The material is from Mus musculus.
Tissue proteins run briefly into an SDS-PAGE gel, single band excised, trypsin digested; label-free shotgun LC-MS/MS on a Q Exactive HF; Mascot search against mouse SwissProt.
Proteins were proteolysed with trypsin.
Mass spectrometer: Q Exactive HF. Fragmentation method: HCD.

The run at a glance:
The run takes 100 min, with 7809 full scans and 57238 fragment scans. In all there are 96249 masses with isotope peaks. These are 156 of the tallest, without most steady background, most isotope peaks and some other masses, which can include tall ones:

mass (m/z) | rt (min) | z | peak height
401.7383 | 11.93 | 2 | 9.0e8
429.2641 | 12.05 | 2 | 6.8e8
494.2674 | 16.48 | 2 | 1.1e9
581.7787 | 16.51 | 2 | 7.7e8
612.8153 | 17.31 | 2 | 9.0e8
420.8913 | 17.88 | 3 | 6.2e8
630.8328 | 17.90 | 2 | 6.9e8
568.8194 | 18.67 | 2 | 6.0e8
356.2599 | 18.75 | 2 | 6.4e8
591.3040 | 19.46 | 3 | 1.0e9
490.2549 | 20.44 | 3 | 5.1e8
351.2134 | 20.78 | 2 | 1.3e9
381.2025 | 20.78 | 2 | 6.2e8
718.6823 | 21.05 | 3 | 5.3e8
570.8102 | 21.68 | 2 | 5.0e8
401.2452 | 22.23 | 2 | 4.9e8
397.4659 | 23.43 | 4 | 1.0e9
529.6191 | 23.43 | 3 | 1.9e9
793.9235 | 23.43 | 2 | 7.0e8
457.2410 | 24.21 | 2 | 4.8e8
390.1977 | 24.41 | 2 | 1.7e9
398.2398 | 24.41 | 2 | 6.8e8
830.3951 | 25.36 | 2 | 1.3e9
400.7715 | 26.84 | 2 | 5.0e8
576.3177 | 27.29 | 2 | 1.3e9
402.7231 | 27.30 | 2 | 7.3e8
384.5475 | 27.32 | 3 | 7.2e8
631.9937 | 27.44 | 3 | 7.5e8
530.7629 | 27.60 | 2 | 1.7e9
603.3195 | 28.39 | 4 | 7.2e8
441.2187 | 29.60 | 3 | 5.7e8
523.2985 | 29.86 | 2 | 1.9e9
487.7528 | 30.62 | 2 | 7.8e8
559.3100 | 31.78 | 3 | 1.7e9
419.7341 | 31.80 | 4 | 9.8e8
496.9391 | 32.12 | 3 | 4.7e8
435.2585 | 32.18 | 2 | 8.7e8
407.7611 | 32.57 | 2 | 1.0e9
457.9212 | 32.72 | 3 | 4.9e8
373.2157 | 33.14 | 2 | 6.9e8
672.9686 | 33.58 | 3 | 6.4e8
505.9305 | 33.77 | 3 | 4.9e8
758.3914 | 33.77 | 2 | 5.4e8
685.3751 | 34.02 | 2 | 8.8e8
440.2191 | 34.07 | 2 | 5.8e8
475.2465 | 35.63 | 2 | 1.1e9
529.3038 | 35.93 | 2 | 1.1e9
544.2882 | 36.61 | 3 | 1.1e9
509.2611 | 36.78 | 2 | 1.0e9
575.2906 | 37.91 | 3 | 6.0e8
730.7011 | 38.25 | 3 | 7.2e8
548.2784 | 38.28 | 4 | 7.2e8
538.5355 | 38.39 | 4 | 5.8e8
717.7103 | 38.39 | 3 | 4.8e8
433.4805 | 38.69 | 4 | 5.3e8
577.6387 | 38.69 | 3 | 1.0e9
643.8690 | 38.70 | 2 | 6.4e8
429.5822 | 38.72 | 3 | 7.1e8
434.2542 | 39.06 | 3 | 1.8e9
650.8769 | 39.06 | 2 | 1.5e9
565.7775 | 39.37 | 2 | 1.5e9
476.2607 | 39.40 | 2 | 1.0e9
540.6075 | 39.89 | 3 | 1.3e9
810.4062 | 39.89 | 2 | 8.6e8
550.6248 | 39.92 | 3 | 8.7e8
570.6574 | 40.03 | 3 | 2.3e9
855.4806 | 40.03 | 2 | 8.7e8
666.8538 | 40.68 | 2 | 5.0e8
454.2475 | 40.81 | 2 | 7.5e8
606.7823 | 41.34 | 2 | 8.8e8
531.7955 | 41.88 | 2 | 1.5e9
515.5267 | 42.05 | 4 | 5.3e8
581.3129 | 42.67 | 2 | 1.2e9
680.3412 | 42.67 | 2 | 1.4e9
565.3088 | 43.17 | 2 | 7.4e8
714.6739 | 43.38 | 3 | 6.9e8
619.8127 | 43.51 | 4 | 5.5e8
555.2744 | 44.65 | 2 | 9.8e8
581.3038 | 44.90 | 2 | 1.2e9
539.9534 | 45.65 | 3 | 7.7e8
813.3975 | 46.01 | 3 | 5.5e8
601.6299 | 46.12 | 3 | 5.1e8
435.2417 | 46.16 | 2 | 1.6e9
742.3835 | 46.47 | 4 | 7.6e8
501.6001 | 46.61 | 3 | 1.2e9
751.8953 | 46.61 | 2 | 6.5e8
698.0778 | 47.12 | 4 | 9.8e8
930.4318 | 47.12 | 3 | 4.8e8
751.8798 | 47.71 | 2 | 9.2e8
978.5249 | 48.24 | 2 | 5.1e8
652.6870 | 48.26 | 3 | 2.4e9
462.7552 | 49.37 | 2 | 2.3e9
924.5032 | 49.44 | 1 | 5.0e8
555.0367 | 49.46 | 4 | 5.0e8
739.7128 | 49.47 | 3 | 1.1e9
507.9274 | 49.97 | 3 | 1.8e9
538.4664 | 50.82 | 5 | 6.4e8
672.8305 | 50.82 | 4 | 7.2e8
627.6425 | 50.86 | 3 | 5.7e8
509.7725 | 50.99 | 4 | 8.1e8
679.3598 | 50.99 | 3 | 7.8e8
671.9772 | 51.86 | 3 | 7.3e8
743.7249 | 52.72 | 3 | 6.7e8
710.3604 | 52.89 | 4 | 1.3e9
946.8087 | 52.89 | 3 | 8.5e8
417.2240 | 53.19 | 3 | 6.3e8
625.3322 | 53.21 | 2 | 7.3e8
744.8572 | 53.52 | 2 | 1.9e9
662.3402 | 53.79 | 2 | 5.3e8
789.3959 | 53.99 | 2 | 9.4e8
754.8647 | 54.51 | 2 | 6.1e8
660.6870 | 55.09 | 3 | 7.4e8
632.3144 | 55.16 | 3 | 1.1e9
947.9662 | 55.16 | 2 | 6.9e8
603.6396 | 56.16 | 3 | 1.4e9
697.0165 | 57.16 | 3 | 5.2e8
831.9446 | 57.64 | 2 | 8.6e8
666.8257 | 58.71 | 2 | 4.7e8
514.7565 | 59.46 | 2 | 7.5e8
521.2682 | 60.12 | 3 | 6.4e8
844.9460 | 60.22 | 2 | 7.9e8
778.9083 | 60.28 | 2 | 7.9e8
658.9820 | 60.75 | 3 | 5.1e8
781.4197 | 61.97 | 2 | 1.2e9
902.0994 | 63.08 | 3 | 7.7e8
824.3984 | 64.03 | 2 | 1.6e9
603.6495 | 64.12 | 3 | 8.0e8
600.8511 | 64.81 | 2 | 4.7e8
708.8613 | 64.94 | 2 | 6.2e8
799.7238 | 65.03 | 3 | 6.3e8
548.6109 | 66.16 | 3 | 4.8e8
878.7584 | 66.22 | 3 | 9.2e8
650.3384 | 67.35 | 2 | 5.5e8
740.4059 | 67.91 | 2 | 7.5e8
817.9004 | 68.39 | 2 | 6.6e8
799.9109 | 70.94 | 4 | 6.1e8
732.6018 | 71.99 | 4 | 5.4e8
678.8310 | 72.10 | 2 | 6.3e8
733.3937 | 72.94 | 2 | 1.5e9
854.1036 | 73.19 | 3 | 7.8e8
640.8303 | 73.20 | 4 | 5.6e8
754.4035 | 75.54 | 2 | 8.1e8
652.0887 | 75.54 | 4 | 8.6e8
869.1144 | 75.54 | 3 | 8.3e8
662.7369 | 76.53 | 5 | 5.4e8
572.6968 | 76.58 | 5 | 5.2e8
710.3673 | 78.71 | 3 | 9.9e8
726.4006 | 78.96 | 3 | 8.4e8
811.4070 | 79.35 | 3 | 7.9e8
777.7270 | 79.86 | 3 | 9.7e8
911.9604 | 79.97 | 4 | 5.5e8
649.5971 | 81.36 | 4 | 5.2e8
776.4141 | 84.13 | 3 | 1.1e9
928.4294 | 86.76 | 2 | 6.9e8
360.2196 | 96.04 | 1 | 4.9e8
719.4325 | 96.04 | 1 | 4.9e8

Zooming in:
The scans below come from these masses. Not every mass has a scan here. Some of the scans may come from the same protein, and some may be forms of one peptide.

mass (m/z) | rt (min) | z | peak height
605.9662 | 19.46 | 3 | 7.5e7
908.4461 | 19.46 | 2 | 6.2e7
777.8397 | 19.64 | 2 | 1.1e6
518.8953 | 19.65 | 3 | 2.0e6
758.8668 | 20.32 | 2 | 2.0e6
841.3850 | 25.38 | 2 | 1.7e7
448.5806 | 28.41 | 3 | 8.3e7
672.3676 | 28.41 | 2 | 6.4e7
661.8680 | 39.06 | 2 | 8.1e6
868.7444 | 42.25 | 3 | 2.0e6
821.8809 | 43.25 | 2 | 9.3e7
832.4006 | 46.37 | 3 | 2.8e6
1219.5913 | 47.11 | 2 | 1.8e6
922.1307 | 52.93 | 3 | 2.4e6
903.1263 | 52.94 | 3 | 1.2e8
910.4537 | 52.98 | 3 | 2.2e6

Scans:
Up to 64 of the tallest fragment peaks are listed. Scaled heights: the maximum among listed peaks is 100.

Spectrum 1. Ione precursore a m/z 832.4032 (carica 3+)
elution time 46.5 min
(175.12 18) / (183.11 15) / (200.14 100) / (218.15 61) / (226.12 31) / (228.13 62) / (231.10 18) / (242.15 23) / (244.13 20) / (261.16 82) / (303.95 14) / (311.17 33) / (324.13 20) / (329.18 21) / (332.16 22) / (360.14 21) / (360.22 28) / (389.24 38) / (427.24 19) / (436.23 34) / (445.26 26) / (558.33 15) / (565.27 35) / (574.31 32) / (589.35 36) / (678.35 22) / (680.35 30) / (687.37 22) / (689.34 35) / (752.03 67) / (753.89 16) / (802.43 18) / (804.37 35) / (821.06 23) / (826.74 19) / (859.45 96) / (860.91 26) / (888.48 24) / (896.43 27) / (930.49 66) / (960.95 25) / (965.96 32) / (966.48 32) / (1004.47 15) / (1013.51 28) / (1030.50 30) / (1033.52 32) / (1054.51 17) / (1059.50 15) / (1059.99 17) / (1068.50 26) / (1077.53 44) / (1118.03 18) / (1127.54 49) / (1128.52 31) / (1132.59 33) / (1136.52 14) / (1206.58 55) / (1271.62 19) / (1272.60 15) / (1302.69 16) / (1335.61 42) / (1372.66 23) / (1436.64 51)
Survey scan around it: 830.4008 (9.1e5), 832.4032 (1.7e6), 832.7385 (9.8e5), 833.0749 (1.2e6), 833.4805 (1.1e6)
Assignments: 261.16 [y2]; 360.22 [y3]; 888.48 [y8]; 680.35 [y12++]; 965.96 [y17++]; 1030.50 [y18++]; 1127.54 [y19++]; 752.03 [y19+++]; 242.15 [b2]; 436.23 [b3]; 565.27 [b4]; 678.35 [b5]; 1136.52 [b9]; 804.37 [b13++]; 860.91 [b14++]; 896.43 [b15++]; 960.95 [b16++]; 1004.47 [b17++]; 1068.50 [b18++]; 1118.03 [b19++]; 244.13 [y2-NH3]; 1059.50 [b18-H2O++]; 1059.99 [b18-NH3++]; 826.74 [precursor-NH3+++]
Shortlist:
1) IQH(+57.02)ELEEAEERADIAESQVNK, 45%
2) LQH(+57.02)ELEEAEERADIAESQVNK, 45%
The I/L forms fit the peaks equally well.
Protein: Myosin-4 (Myh4, Q5SX39) (or a close relative)

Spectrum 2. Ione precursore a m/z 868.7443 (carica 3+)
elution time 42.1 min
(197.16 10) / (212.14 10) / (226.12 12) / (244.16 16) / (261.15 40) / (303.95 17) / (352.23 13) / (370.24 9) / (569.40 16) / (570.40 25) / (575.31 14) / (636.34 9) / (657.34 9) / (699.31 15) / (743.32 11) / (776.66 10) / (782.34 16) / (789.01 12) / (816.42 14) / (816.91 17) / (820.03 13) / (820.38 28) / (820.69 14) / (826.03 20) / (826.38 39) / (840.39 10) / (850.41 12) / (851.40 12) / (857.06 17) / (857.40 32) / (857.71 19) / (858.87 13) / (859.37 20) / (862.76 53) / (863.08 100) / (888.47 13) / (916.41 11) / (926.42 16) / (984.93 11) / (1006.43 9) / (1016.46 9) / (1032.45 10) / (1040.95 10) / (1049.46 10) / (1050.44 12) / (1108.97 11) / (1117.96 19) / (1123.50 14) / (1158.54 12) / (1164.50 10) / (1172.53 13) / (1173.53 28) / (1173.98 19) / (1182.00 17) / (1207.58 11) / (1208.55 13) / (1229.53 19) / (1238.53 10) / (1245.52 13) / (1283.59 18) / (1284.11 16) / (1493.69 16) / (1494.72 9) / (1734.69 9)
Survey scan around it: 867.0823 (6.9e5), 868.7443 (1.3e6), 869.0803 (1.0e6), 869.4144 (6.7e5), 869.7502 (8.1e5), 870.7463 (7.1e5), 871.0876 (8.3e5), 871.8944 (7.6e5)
Assignments: 261.15 [y2]; 575.31 [y5]; 888.47 [y8]; 984.93 [y17++]; 1049.46 [y18++]; 1182.00 [y20++]; 1238.53 [y21++]; 370.24 [b3]; 636.34 [b5]; 916.41 [b7]; 1245.52 [b10]; 858.87 [b14++]; 1172.53 [b20++]; 1229.53 [b21++]; 1040.95 [y18-NH3++]; 1108.97 [y19-H2O++]; 352.23 [b3-H2O]; 1006.43 [b17-H2O++]; 1050.44 [b18-NH3++]; 863.08 [precursor-NH3+++]; 859.37 [b14++ M+1]
Shortlist:
1) KIQHELEEAEERADIAESQVNK and a calcium ion in place of two protons (+37.947 Da), position not fixed by the fragments, 20%
2) KLQHELEEAEERADIAESQVNK and a calcium ion in place of two protons (+37.947 Da), position not fixed by the fragments, 20%
The I/L forms fit the peaks equally well.
Protein: Myosin-4 (Myh4, Q5SX39) (or a close relative), if the peptide is right

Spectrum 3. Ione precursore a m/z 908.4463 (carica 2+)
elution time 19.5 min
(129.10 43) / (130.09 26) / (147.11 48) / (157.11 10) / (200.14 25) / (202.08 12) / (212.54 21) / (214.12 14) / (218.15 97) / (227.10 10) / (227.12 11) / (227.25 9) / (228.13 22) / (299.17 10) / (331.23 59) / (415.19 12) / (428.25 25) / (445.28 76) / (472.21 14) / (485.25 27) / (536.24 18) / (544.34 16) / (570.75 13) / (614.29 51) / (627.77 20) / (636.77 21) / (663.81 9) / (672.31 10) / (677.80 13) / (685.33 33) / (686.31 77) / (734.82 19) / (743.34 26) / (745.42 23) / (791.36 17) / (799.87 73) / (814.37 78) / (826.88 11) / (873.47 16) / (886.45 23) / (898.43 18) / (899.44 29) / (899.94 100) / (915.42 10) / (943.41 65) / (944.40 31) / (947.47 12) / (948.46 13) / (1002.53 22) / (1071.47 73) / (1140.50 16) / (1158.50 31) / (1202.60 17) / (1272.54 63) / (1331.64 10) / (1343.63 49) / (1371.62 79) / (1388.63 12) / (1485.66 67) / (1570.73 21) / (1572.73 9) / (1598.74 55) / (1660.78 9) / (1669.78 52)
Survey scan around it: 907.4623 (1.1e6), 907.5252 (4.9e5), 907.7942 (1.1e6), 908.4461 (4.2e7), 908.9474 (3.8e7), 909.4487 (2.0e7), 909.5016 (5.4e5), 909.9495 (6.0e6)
Assignments: 147.11 [y1]; 218.15 [y2]; 331.23 [y3]; 445.28 [y4]; 544.34 [y5]; 745.42 [y7]; 873.47 [y8]; 1002.53 [y9]; 1202.60 [y11]; 1331.64 [y12]; 485.25 [b4]; 614.29 [b5]; 685.33 [b6]; 814.37 [b7]; 943.41 [b8]; 472.21 [b8++]; 1071.47 [b9]; 536.24 [b9++]; 1158.50 [b10]; 1272.54 [b11]; 636.77 [b11++]; 1371.62 [b12]; 686.31 [b12++]; 1485.66 [b13]; 743.34 [b13++]; 1598.74 [b14]; 799.87 [b14++]; 1669.78 [b15]; 129.10 [y1-H2O]; 130.09 [y1-NH3]; 200.14 [y2-H2O]; 428.25 [y4-NH3]; 1140.50 [b10-H2O]; 570.75 [b10-H2O++]; 627.77 [b11-H2O++]; 677.80 [b12-NH3++]; 734.82 [b13-NH3++]; 791.36 [b14-NH3++]; 826.88 [b15-NH3++]; 915.42 [a8]; 1343.63 [a12]; 899.44 [precursor-H2O++]; 899.94 [precursor-NH3++]; 202.08 [int SN]; 214.12 [int NV]; 228.13 [int NL]; 299.17 [int NLA]; 415.19 [int SNVN]
Shortlist:
1) RQAEEAEEQSNVNLAK, 99%
Protein: Myosin-4 (Myh4, Q5SX39) (or a close relative)

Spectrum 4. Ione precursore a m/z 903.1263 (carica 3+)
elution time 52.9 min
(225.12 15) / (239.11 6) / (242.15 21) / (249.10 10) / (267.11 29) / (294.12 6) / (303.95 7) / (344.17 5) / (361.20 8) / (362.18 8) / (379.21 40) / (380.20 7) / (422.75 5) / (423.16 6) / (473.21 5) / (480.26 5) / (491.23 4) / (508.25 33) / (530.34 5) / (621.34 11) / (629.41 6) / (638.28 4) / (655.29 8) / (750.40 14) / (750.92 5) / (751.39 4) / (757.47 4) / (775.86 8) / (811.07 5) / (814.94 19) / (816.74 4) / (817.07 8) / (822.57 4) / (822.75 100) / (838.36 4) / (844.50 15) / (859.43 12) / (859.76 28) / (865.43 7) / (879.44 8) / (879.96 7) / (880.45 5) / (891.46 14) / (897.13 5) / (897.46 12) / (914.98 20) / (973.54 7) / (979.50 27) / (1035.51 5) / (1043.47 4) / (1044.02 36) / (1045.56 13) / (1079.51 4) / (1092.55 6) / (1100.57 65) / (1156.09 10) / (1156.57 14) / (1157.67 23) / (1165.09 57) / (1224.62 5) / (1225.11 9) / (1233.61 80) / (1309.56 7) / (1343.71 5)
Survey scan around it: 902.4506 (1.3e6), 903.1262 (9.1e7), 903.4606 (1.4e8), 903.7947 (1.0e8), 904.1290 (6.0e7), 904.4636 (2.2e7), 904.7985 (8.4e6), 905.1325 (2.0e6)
Assignments: 530.34 [y4]; 629.41 [y5]; 757.47 [y6]; 844.50 [y7]; 422.75 [y7++]; 973.54 [y8]; 1157.67 [y10]; 1343.71 [y12]; 814.94 [y14++]; 914.98 [y16++]; 979.50 [y17++]; 1044.02 [y18++]; 1100.57 [y19++]; 1165.09 [y20++]; 1233.61 [y21++]; 822.75 [y21+++]; 865.43 [y22+++]; 242.15 [b2]; 379.21 [b3]; 508.25 [b4]; 621.34 [b5]; 879.44 [b7]; 1079.51 [b9]; 775.86 [b13++]; 1035.51 [y18-NH3++]; 1156.09 [y20-H2O++]; 1156.57 [y20-NH3++]; 1224.62 [y21-H2O++]; 1225.11 [y21-NH3++]; 225.12 [b2-NH3]; 361.20 [b3-H2O]; 362.18 [b3-NH3]; 491.23 [b4-NH3]; 480.26 [a4]; 897.13 [precursor-H2O+++]; 897.46 [precursor-NH3+++]; 239.11 [int HE-CO]; 249.10 [int HE-H2O]; 267.11 [int HE]
Shortlist:
1) IQHELEEAEERADIAESQVNKLR, 50%
2) LQHELEEAEERADIAESQVNKLR, 50%
The I/L forms fit the peaks equally well.
Protein: Myosin-4 (Myh4, Q5SX39) (or a close relative)

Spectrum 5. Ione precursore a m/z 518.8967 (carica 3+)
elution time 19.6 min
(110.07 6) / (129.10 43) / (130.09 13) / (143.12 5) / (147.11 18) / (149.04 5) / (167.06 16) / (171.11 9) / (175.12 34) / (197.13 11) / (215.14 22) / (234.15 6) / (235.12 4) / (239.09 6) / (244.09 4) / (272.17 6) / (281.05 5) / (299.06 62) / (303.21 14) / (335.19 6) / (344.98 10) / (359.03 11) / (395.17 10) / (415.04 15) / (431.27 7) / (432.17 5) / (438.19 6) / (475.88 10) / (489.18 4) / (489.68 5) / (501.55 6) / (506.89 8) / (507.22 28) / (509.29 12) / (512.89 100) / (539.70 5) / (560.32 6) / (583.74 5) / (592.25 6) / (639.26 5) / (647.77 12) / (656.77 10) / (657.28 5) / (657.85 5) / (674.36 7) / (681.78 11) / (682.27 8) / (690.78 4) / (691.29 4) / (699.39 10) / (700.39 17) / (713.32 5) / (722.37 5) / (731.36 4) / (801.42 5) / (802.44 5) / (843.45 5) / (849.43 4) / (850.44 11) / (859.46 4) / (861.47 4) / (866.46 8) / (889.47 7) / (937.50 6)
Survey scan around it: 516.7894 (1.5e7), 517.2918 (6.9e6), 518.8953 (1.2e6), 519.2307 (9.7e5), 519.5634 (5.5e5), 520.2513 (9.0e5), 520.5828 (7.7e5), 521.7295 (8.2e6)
Assignments: 175.12 [y1]; 303.21 [y2]; 431.27 [y3]; 560.32 [y4]; 674.36 [y5]; 592.25 [y9++]; 656.77 [y10++]; 713.32 [y11++]; 475.88 [y11+++]; 690.78 [b11++]; 583.74 [y9-NH3++]; 647.77 [y10-H2O++]; 681.78 [b11-H2O++]; 682.27 [b11-NH3++]; 215.14 [a2]; 512.89 [precursor-H2O+++]; 691.29 [b11++ M+1]
Shortlist:
1) ELENEVENEQKR + a potassium ion in place of a proton (+37.956 Da) (site open), 90%
Protein: Myosin-4 (Myh4, Q5SX39)

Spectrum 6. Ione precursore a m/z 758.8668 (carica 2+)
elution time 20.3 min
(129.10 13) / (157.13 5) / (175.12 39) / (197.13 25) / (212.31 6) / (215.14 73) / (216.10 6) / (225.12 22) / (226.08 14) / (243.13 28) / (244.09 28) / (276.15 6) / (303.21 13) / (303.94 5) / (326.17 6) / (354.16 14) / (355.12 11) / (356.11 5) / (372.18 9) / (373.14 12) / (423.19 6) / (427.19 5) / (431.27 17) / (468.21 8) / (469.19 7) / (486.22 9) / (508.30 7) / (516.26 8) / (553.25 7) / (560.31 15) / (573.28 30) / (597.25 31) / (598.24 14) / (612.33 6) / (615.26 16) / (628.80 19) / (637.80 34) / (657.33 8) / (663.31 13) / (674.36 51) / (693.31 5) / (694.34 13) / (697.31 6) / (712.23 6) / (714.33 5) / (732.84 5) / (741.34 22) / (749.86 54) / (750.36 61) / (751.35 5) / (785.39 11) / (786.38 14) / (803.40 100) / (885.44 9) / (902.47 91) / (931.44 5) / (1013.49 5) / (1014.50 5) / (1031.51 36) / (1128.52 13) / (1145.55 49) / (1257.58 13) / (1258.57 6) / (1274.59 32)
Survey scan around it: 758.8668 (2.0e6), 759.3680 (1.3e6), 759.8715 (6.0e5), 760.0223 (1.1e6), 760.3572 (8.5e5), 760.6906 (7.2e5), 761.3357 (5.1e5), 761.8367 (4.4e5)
Relative to scan 5, the neutral mass is about 37.95 Da lighter. Recurring here: scan 5's y1, y2, y3, y4 and y5. Shifted by that mass, divided by the ion's charge: that scan's y9++ to 573.28, y10++ to 637.80, y11++ to 694.34.
Assignments: 175.12 [y1]; 303.21 [y2]; 431.27 [y3]; 560.31 [y4]; 674.36 [y5]; 803.40 [y6]; 902.47 [y7]; 1031.51 [y8]; 516.26 [y8++]; 1145.55 [y9]; 573.28 [y9++]; 1274.59 [y10]; 637.80 [y10++]; 694.34 [y11++]; 243.13 [b2]; 372.18 [b3]; 486.22 [b4]; 615.26 [b5]; 714.33 [b6]; 657.33 [y5-NH3]; 785.39 [y6-H2O]; 786.38 [y6-NH3]; 885.44 [y7-NH3]; 1013.49 [y8-H2O]; 628.80 [y10-H2O++]; 225.12 [b2-H2O]; 354.16 [b3-H2O]; 468.21 [b4-H2O]; 469.19 [b4-NH3]; 597.25 [b5-H2O]; 697.31 [b6-NH3]; 215.14 [a2]; 749.86 [precursor-H2O++]; 750.36 [precursor-NH3++]; 216.10 [int EN-CO]; 226.08 [int EN-H2O]; 244.09 [int EN]; 355.12 [int ENE-H2O]; 373.14 [int ENE]; 1014.50 [y8-H2O M+1]
Shortlist:
1) ELENEVENEQKR, 99%
Protein: Myosin-4 (Myh4, Q5SX39)

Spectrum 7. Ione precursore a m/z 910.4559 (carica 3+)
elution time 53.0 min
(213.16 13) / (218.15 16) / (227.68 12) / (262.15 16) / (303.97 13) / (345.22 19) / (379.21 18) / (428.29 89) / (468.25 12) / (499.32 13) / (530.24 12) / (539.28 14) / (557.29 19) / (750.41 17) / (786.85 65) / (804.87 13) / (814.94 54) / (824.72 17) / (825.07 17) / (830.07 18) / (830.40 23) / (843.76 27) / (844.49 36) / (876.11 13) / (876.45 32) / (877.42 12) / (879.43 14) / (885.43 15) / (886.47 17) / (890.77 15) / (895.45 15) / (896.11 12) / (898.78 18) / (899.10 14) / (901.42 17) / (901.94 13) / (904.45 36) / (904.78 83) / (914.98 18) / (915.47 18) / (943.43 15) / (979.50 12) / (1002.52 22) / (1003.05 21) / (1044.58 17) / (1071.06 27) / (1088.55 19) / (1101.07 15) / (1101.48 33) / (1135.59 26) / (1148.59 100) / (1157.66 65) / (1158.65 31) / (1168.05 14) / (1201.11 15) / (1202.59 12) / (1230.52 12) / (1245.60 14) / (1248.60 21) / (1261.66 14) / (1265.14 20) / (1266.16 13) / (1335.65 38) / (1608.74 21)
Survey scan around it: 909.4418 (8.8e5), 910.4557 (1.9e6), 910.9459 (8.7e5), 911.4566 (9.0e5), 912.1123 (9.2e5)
Assignments: 844.49 [y7]; 1044.58 [y9]; 1157.66 [y10]; 750.41 [y13++]; 814.94 [y14++]; 914.98 [y16++]; 979.50 [y17++]; 830.07 [y21+++]; 379.21 [b3]; 530.24 [b4]; 1101.48 [b9]; 1230.52 [b10]; 786.85 [b13++]; 943.43 [b16++]; 904.45 [precursor-H2O+++]; 904.78 [precursor-NH3+++]
Shortlist:
1) IQHELEEAEERADIAESQVNKLR plus a sodium ion in place of a proton (+21.982 Da), site not determined, 20%
2) LQHELEEAEERADIAESQVNKLR with a sodium ion in place of a proton (+21.982 Da); the site is not settled, 20%
The I/L forms fit the peaks equally well.
Protein: Myosin-4 (Myh4, Q5SX39) (or a close relative), if the peptide is right

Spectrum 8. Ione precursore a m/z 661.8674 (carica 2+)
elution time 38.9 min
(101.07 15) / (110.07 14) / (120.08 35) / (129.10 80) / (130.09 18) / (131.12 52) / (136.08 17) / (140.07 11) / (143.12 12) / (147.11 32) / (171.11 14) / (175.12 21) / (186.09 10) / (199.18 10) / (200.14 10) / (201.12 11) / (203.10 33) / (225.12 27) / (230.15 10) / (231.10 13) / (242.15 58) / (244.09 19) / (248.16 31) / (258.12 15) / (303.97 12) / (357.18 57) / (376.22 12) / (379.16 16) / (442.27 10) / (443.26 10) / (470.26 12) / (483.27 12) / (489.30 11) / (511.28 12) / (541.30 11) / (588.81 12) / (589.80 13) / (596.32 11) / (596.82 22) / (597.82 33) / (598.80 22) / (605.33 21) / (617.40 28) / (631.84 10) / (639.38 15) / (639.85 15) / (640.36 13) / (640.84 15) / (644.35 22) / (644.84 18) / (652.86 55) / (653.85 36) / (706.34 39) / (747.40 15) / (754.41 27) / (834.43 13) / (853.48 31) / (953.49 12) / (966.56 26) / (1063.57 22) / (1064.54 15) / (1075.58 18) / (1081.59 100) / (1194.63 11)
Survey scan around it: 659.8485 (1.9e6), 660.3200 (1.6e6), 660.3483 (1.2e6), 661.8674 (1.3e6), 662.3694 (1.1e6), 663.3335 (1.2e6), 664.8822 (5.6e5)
Assignments: 147.11 [y1]; 248.16 [y2]; 376.22 [y3]; 489.30 [y4]; 617.40 [y5]; 754.41 [y6]; 853.48 [y7]; 966.56 [y8]; 1081.59 [y9]; 541.30 [y9++]; 605.33 [y10++]; 242.15 [b2]; 357.18 [b3]; 470.26 [b4]; 706.34 [b6]; 834.43 [b7]; 1075.58 [b9]; 588.81 [b10++]; 129.10 [y1-H2O]; 130.09 [y1-NH3]; 230.15 [y2-H2O]; 1063.57 [y9-H2O]; 596.32 [y10-H2O++]; 596.82 [y10-NH3++]; 225.12 [b2-NH3]; 442.27 [a4]; 652.86 [precursor-H2O++]; 244.09 [int QD]; 101.07 [imm(Q)]
Shortlist:
1) LQDLVDKLQTK, carrying a sodium ion in place of a proton (+21.982 Da) at an undetermined site, 90%
Protein: Myosin-4 (Myh4, Q5SX39)

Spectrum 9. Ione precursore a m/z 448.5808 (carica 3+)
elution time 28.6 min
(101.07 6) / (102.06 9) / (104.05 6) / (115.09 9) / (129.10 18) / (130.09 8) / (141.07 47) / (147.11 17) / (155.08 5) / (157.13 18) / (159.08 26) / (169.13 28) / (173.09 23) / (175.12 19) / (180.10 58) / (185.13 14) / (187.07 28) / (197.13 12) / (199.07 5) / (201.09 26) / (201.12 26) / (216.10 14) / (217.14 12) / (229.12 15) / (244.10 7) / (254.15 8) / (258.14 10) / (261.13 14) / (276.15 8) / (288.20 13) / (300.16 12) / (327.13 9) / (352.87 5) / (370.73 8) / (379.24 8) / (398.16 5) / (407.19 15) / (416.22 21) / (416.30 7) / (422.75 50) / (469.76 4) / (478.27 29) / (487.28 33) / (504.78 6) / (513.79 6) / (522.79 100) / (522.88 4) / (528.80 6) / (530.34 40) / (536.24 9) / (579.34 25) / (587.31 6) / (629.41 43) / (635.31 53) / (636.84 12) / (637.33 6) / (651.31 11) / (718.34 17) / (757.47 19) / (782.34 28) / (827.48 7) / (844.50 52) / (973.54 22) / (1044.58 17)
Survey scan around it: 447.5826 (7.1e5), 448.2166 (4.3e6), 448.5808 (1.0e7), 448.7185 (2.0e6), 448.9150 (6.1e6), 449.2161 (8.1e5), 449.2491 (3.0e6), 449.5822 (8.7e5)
Assignments: 175.12 [y1]; 288.20 [y2]; 416.30 [y3]; 530.34 [y4]; 629.41 [y5]; 757.47 [y6]; 379.24 [y6++]; 844.50 [y7]; 422.75 [y7++]; 973.54 [y8]; 487.28 [y8++]; 1044.58 [y9]; 522.79 [y9++]; 579.34 [y10++]; 636.84 [y11++]; 187.07 [b2]; 300.16 [b3]; 370.73 [y6-NH3++]; 827.48 [y7-NH3]; 478.27 [y8-H2O++]; 513.79 [y9-H2O++]; 159.08 [a2]; 157.13 [int IA-CO]; 173.09 [int AE-CO]; 185.13 [int IA]; 201.09 [int AE]; 201.12 [int DI-CO]; 216.10 [int SQ]; 229.12 [int DI]; 101.07 [imm(Q)]; 102.06 [imm(E)]
Shortlist:
1) ADIAESQVNKLR, 99%
Protein: Myosin-4 (Myh4, Q5SX39) (or a close relative)
Likely also present: LM(+15.99)VEMEK/2 at m/z 448.22, with 147.11 [y1]; 261.13 [b2]; 276.15 [y2]; 407.19 [y3]; 536.24 [y4]; 635.31 [y5]; 782.34 [y6]

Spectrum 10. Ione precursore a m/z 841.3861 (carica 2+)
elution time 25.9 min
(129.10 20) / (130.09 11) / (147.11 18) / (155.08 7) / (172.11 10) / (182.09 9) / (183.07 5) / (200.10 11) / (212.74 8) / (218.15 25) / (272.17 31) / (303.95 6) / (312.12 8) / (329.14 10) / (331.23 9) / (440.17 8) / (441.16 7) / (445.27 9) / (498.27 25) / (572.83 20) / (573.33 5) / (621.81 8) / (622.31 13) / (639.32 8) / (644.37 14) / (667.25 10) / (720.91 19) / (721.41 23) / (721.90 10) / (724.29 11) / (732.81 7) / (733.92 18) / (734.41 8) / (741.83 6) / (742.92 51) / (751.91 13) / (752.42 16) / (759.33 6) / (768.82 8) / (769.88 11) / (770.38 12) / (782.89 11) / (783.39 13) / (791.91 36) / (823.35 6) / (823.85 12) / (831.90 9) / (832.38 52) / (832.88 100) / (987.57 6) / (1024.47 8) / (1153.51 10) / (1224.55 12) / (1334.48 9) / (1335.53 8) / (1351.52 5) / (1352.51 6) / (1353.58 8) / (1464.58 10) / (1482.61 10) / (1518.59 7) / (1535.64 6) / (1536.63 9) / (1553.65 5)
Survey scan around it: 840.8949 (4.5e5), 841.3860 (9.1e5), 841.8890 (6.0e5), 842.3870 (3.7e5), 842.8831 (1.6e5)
Assignments: 147.11 [y1]; 218.15 [y2]; 331.23 [y3]; 445.27 [y4]; 741.83 [y13++]; 200.10 [b2]; 329.14 [b3]; 1351.52 [b12]; 1464.58 [b13]; 1535.64 [b14]; 129.10 [y1-H2O]; 130.09 [y1-NH3]; 732.81 [y13-H2O++]; 182.09 [b2-H2O]; 183.07 [b2-NH3]; 312.12 [b3-NH3]; 1334.48 [b12-NH3]; 1518.59 [b14-NH3]; 172.11 [a2]; 832.38 [precursor-H2O++]; 832.88 [precursor-NH3++]
Shortlist:
1) QAEEAEEQSNVNLAK with a sodium ion in place of a proton (+21.982 Da) (unlocalised), 40%
Protein: Myosin-4 (Myh4, Q5SX39) (or a close relative), if the peptide is right

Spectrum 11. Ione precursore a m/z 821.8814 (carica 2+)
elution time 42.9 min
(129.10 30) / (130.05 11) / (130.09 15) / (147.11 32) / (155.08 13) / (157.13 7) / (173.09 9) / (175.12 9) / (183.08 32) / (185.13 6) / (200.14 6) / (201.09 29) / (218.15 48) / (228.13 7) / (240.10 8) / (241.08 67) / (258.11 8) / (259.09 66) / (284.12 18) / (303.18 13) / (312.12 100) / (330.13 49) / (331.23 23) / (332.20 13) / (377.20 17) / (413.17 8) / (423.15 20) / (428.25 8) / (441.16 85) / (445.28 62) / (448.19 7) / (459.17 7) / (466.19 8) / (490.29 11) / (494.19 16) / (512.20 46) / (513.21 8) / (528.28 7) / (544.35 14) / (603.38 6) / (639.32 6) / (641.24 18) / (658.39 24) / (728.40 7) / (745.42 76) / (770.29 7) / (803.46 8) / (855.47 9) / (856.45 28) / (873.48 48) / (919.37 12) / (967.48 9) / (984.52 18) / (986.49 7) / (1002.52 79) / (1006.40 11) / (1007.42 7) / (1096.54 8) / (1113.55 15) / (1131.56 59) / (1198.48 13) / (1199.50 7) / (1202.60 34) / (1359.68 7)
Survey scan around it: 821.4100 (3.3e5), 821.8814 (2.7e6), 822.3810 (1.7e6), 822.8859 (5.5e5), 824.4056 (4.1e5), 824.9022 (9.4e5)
Relative to scan 3, this peptide measures about 173.13 Da lighter. Shared peaks include that scan's y1, y2, y3, y4, y7, y8, y9 and y11. Moved by the same mass: that scan's b4 to 312.12 (b3 here), b5 to 441.16 (b4 here), b6 to 512.20 (b5 here), b7 to 641.24 (b6 here), b12 to 1198.48 (b11 here).
Assignments: 147.11 [y1]; 218.15 [y2]; 331.23 [y3]; 445.28 [y4]; 658.39 [y6]; 745.42 [y7]; 873.48 [y8]; 1002.52 [y9]; 1131.56 [y10]; 1202.60 [y11]; 183.08 [b2]; 312.12 [b3]; 441.16 [b4]; 512.20 [b5]; 641.24 [b6]; 1198.48 [b11]; 129.10 [y1-H2O]; 130.09 [y1-NH3]; 200.14 [y2-H2O]; 428.25 [y4-NH3]; 728.40 [y7-NH3]; 855.47 [y8-H2O]; 856.45 [y8-NH3]; 984.52 [y9-H2O]; 1113.55 [y10-H2O]; 423.15 [b4-H2O]; 494.19 [b5-H2O]; 155.08 [a2]; 284.12 [a3]; 413.17 [a4]; 157.13 [int LA-CO]; 173.09 [int AE-CO]; 185.13 [int LA]; 201.09 [int AE]; 228.13 [int NL]; 240.10 [int EQ-H2O]; 241.08 [int EE-H2O]; 258.11 [int EQ]; 259.09 [int EE]; 330.13 [int AEE]; 459.17 [int EEAE]
Shortlist:
1) (-17.03)-QAEEAEEQSNVNLAK, 99%
Protein: Myosin-4 (Myh4, Q5SX39) (or a close relative)

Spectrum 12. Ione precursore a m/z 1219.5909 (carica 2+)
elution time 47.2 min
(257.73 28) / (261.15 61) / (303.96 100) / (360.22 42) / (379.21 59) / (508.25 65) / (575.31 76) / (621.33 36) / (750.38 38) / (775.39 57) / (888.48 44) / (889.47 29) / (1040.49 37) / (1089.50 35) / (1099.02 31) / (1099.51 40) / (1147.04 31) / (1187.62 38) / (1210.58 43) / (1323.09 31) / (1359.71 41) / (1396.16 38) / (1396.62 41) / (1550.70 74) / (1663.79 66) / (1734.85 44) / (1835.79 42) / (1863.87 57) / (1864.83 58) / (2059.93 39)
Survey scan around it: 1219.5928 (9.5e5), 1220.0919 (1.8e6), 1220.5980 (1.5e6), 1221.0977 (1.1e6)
Assignments: 261.15 [y2]; 360.22 [y3]; 575.31 [y5]; 775.39 [y7]; 888.48 [y8]; 1359.71 [y12]; 1099.02 [y19++]; 379.21 [b3]; 508.25 [b4]; 621.33 [b5]; 750.38 [b6]; 1550.70 [b13]; 1663.79 [b14]; 1734.85 [b15]; 1863.87 [b16]; 1210.58 [precursor-H2O++]
Shortlist:
1) IQHELEEAEERADIAESQVNK, 50%
2) LQHELEEAEERADIAESQVNK, 50%
The I/L forms fit the peaks equally well.
Protein: Myosin-4 (Myh4, Q5SX39) (or a close relative)

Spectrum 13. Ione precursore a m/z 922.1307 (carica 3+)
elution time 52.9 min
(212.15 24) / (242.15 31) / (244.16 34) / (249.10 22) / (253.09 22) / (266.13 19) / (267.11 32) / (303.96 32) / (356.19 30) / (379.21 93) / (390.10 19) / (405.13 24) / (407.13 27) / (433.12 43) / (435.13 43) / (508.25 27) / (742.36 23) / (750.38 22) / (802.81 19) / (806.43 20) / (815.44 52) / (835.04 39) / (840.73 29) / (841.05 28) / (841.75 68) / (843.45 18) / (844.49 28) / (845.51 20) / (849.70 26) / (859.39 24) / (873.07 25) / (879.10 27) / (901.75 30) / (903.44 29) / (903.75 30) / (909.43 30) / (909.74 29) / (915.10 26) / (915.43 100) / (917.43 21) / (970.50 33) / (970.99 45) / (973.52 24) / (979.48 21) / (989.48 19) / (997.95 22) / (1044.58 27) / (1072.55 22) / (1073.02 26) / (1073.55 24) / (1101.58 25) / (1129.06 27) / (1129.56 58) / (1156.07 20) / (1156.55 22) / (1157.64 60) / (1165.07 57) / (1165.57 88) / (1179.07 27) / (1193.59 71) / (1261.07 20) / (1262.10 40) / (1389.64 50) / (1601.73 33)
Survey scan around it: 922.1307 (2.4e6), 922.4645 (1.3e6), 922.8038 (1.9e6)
Assignments: 844.49 [y7]; 1044.58 [y9]; 1157.64 [y10]; 843.45 [y14++]; 1072.55 [y18++]; 1129.06 [y19++]; 1193.59 [y20++]; 1262.10 [y21++]; 841.75 [y21+++]; 242.15 [b2]; 379.21 [b3]; 508.25 [b4]; 750.38 [b6]; 1129.56 [y19++ M+1]
Shortlist:
1) IQHELEEAEE(+57.02)RADIAESQVNKLR, 15%
2) IQHELEEAEERAD(+57.02)IAESQVNKLR, 5%
3) IQHELE(+57.02)EAEERADIAESQVNKLR, 5%
4) LQHELE(+57.02)EAEERADIAESQVNKLR, 5%
Protein: Myosin-4 (Myh4, Q5SX39) (or a close relative), if the peptide is right

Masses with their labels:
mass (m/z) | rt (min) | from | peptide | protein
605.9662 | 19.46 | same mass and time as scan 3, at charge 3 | RQAEEAEEQSNVNLAK | Myh4 (or a close relative)
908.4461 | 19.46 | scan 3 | RQAEEAEEQSNVNLAK | Myh4 (or a close relative)
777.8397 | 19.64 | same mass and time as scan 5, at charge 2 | ELENEVENEQKR plus a potassium ion in place of a proton (+37.956 Da), site not determined | Myh4
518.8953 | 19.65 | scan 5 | ELENEVENEQKR plus a potassium ion in place of a proton (+37.956 Da), site not determined | Myh4
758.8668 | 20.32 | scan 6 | ELENEVENEQKR | Myh4
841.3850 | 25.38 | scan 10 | QAEEAEEQSNVNLAK + a sodium ion in place of a proton (+21.982 Da) (site open) (only a guess) | Myh4 (or a close relative), if the peptide is right
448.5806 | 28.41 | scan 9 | ADIAESQVNKLR | Myh4 (or a close relative)
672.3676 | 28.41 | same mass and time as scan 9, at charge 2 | ADIAESQVNKLR | Myh4 (or a close relative)
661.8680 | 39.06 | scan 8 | LQDLVDKLQTK and a sodium ion in place of a proton (+21.982 Da), position not fixed by the fragments | Myh4
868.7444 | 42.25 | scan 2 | KIQHELEEAEERADIAESQVNK, carrying a calcium ion in place of two protons (+37.947 Da) at an undetermined site (only a guess) | Myh4 (or a close relative), if the peptide is right
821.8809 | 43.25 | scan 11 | (-17.03)-QAEEAEEQSNVNLAK | Myh4 (or a close relative)
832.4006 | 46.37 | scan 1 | IQH(+57.02)ELEEAEERADIAESQVNK (I or L uncertain) | Myh4 (or a close relative)
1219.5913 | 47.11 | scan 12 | IQHELEEAEERADIAESQVNK (I or L uncertain) | Myh4 (or a close relative)
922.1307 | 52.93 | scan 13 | IQHELEEAEE(+57.02)RADIAESQVNKLR (only a guess) | Myh4 (or a close relative), if the peptide is right
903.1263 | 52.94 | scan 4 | IQHELEEAEERADIAESQVNKLR (I or L uncertain) | Myh4 (or a close relative)
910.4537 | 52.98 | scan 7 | IQHELEEAEERADIAESQVNKLR plus a sodium ion in place of a proton (+21.982 Da), site not determined (only a guess) | Myh4 (or a close relative), if the peptide is right

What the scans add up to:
- Scans 1, 3, 4, 5, 6, 8, 9, 11 and 12: 7 peptides of Myosin-4 (Myh4, Q5SX39). These scans cover residues 1825-1836, 1868-1878, 1884-1899 and 1903-1925 of its 1939 residues. 5 of the peptides could also come from a close relative. Scans 2, 7, 10 and 13 may belong here too.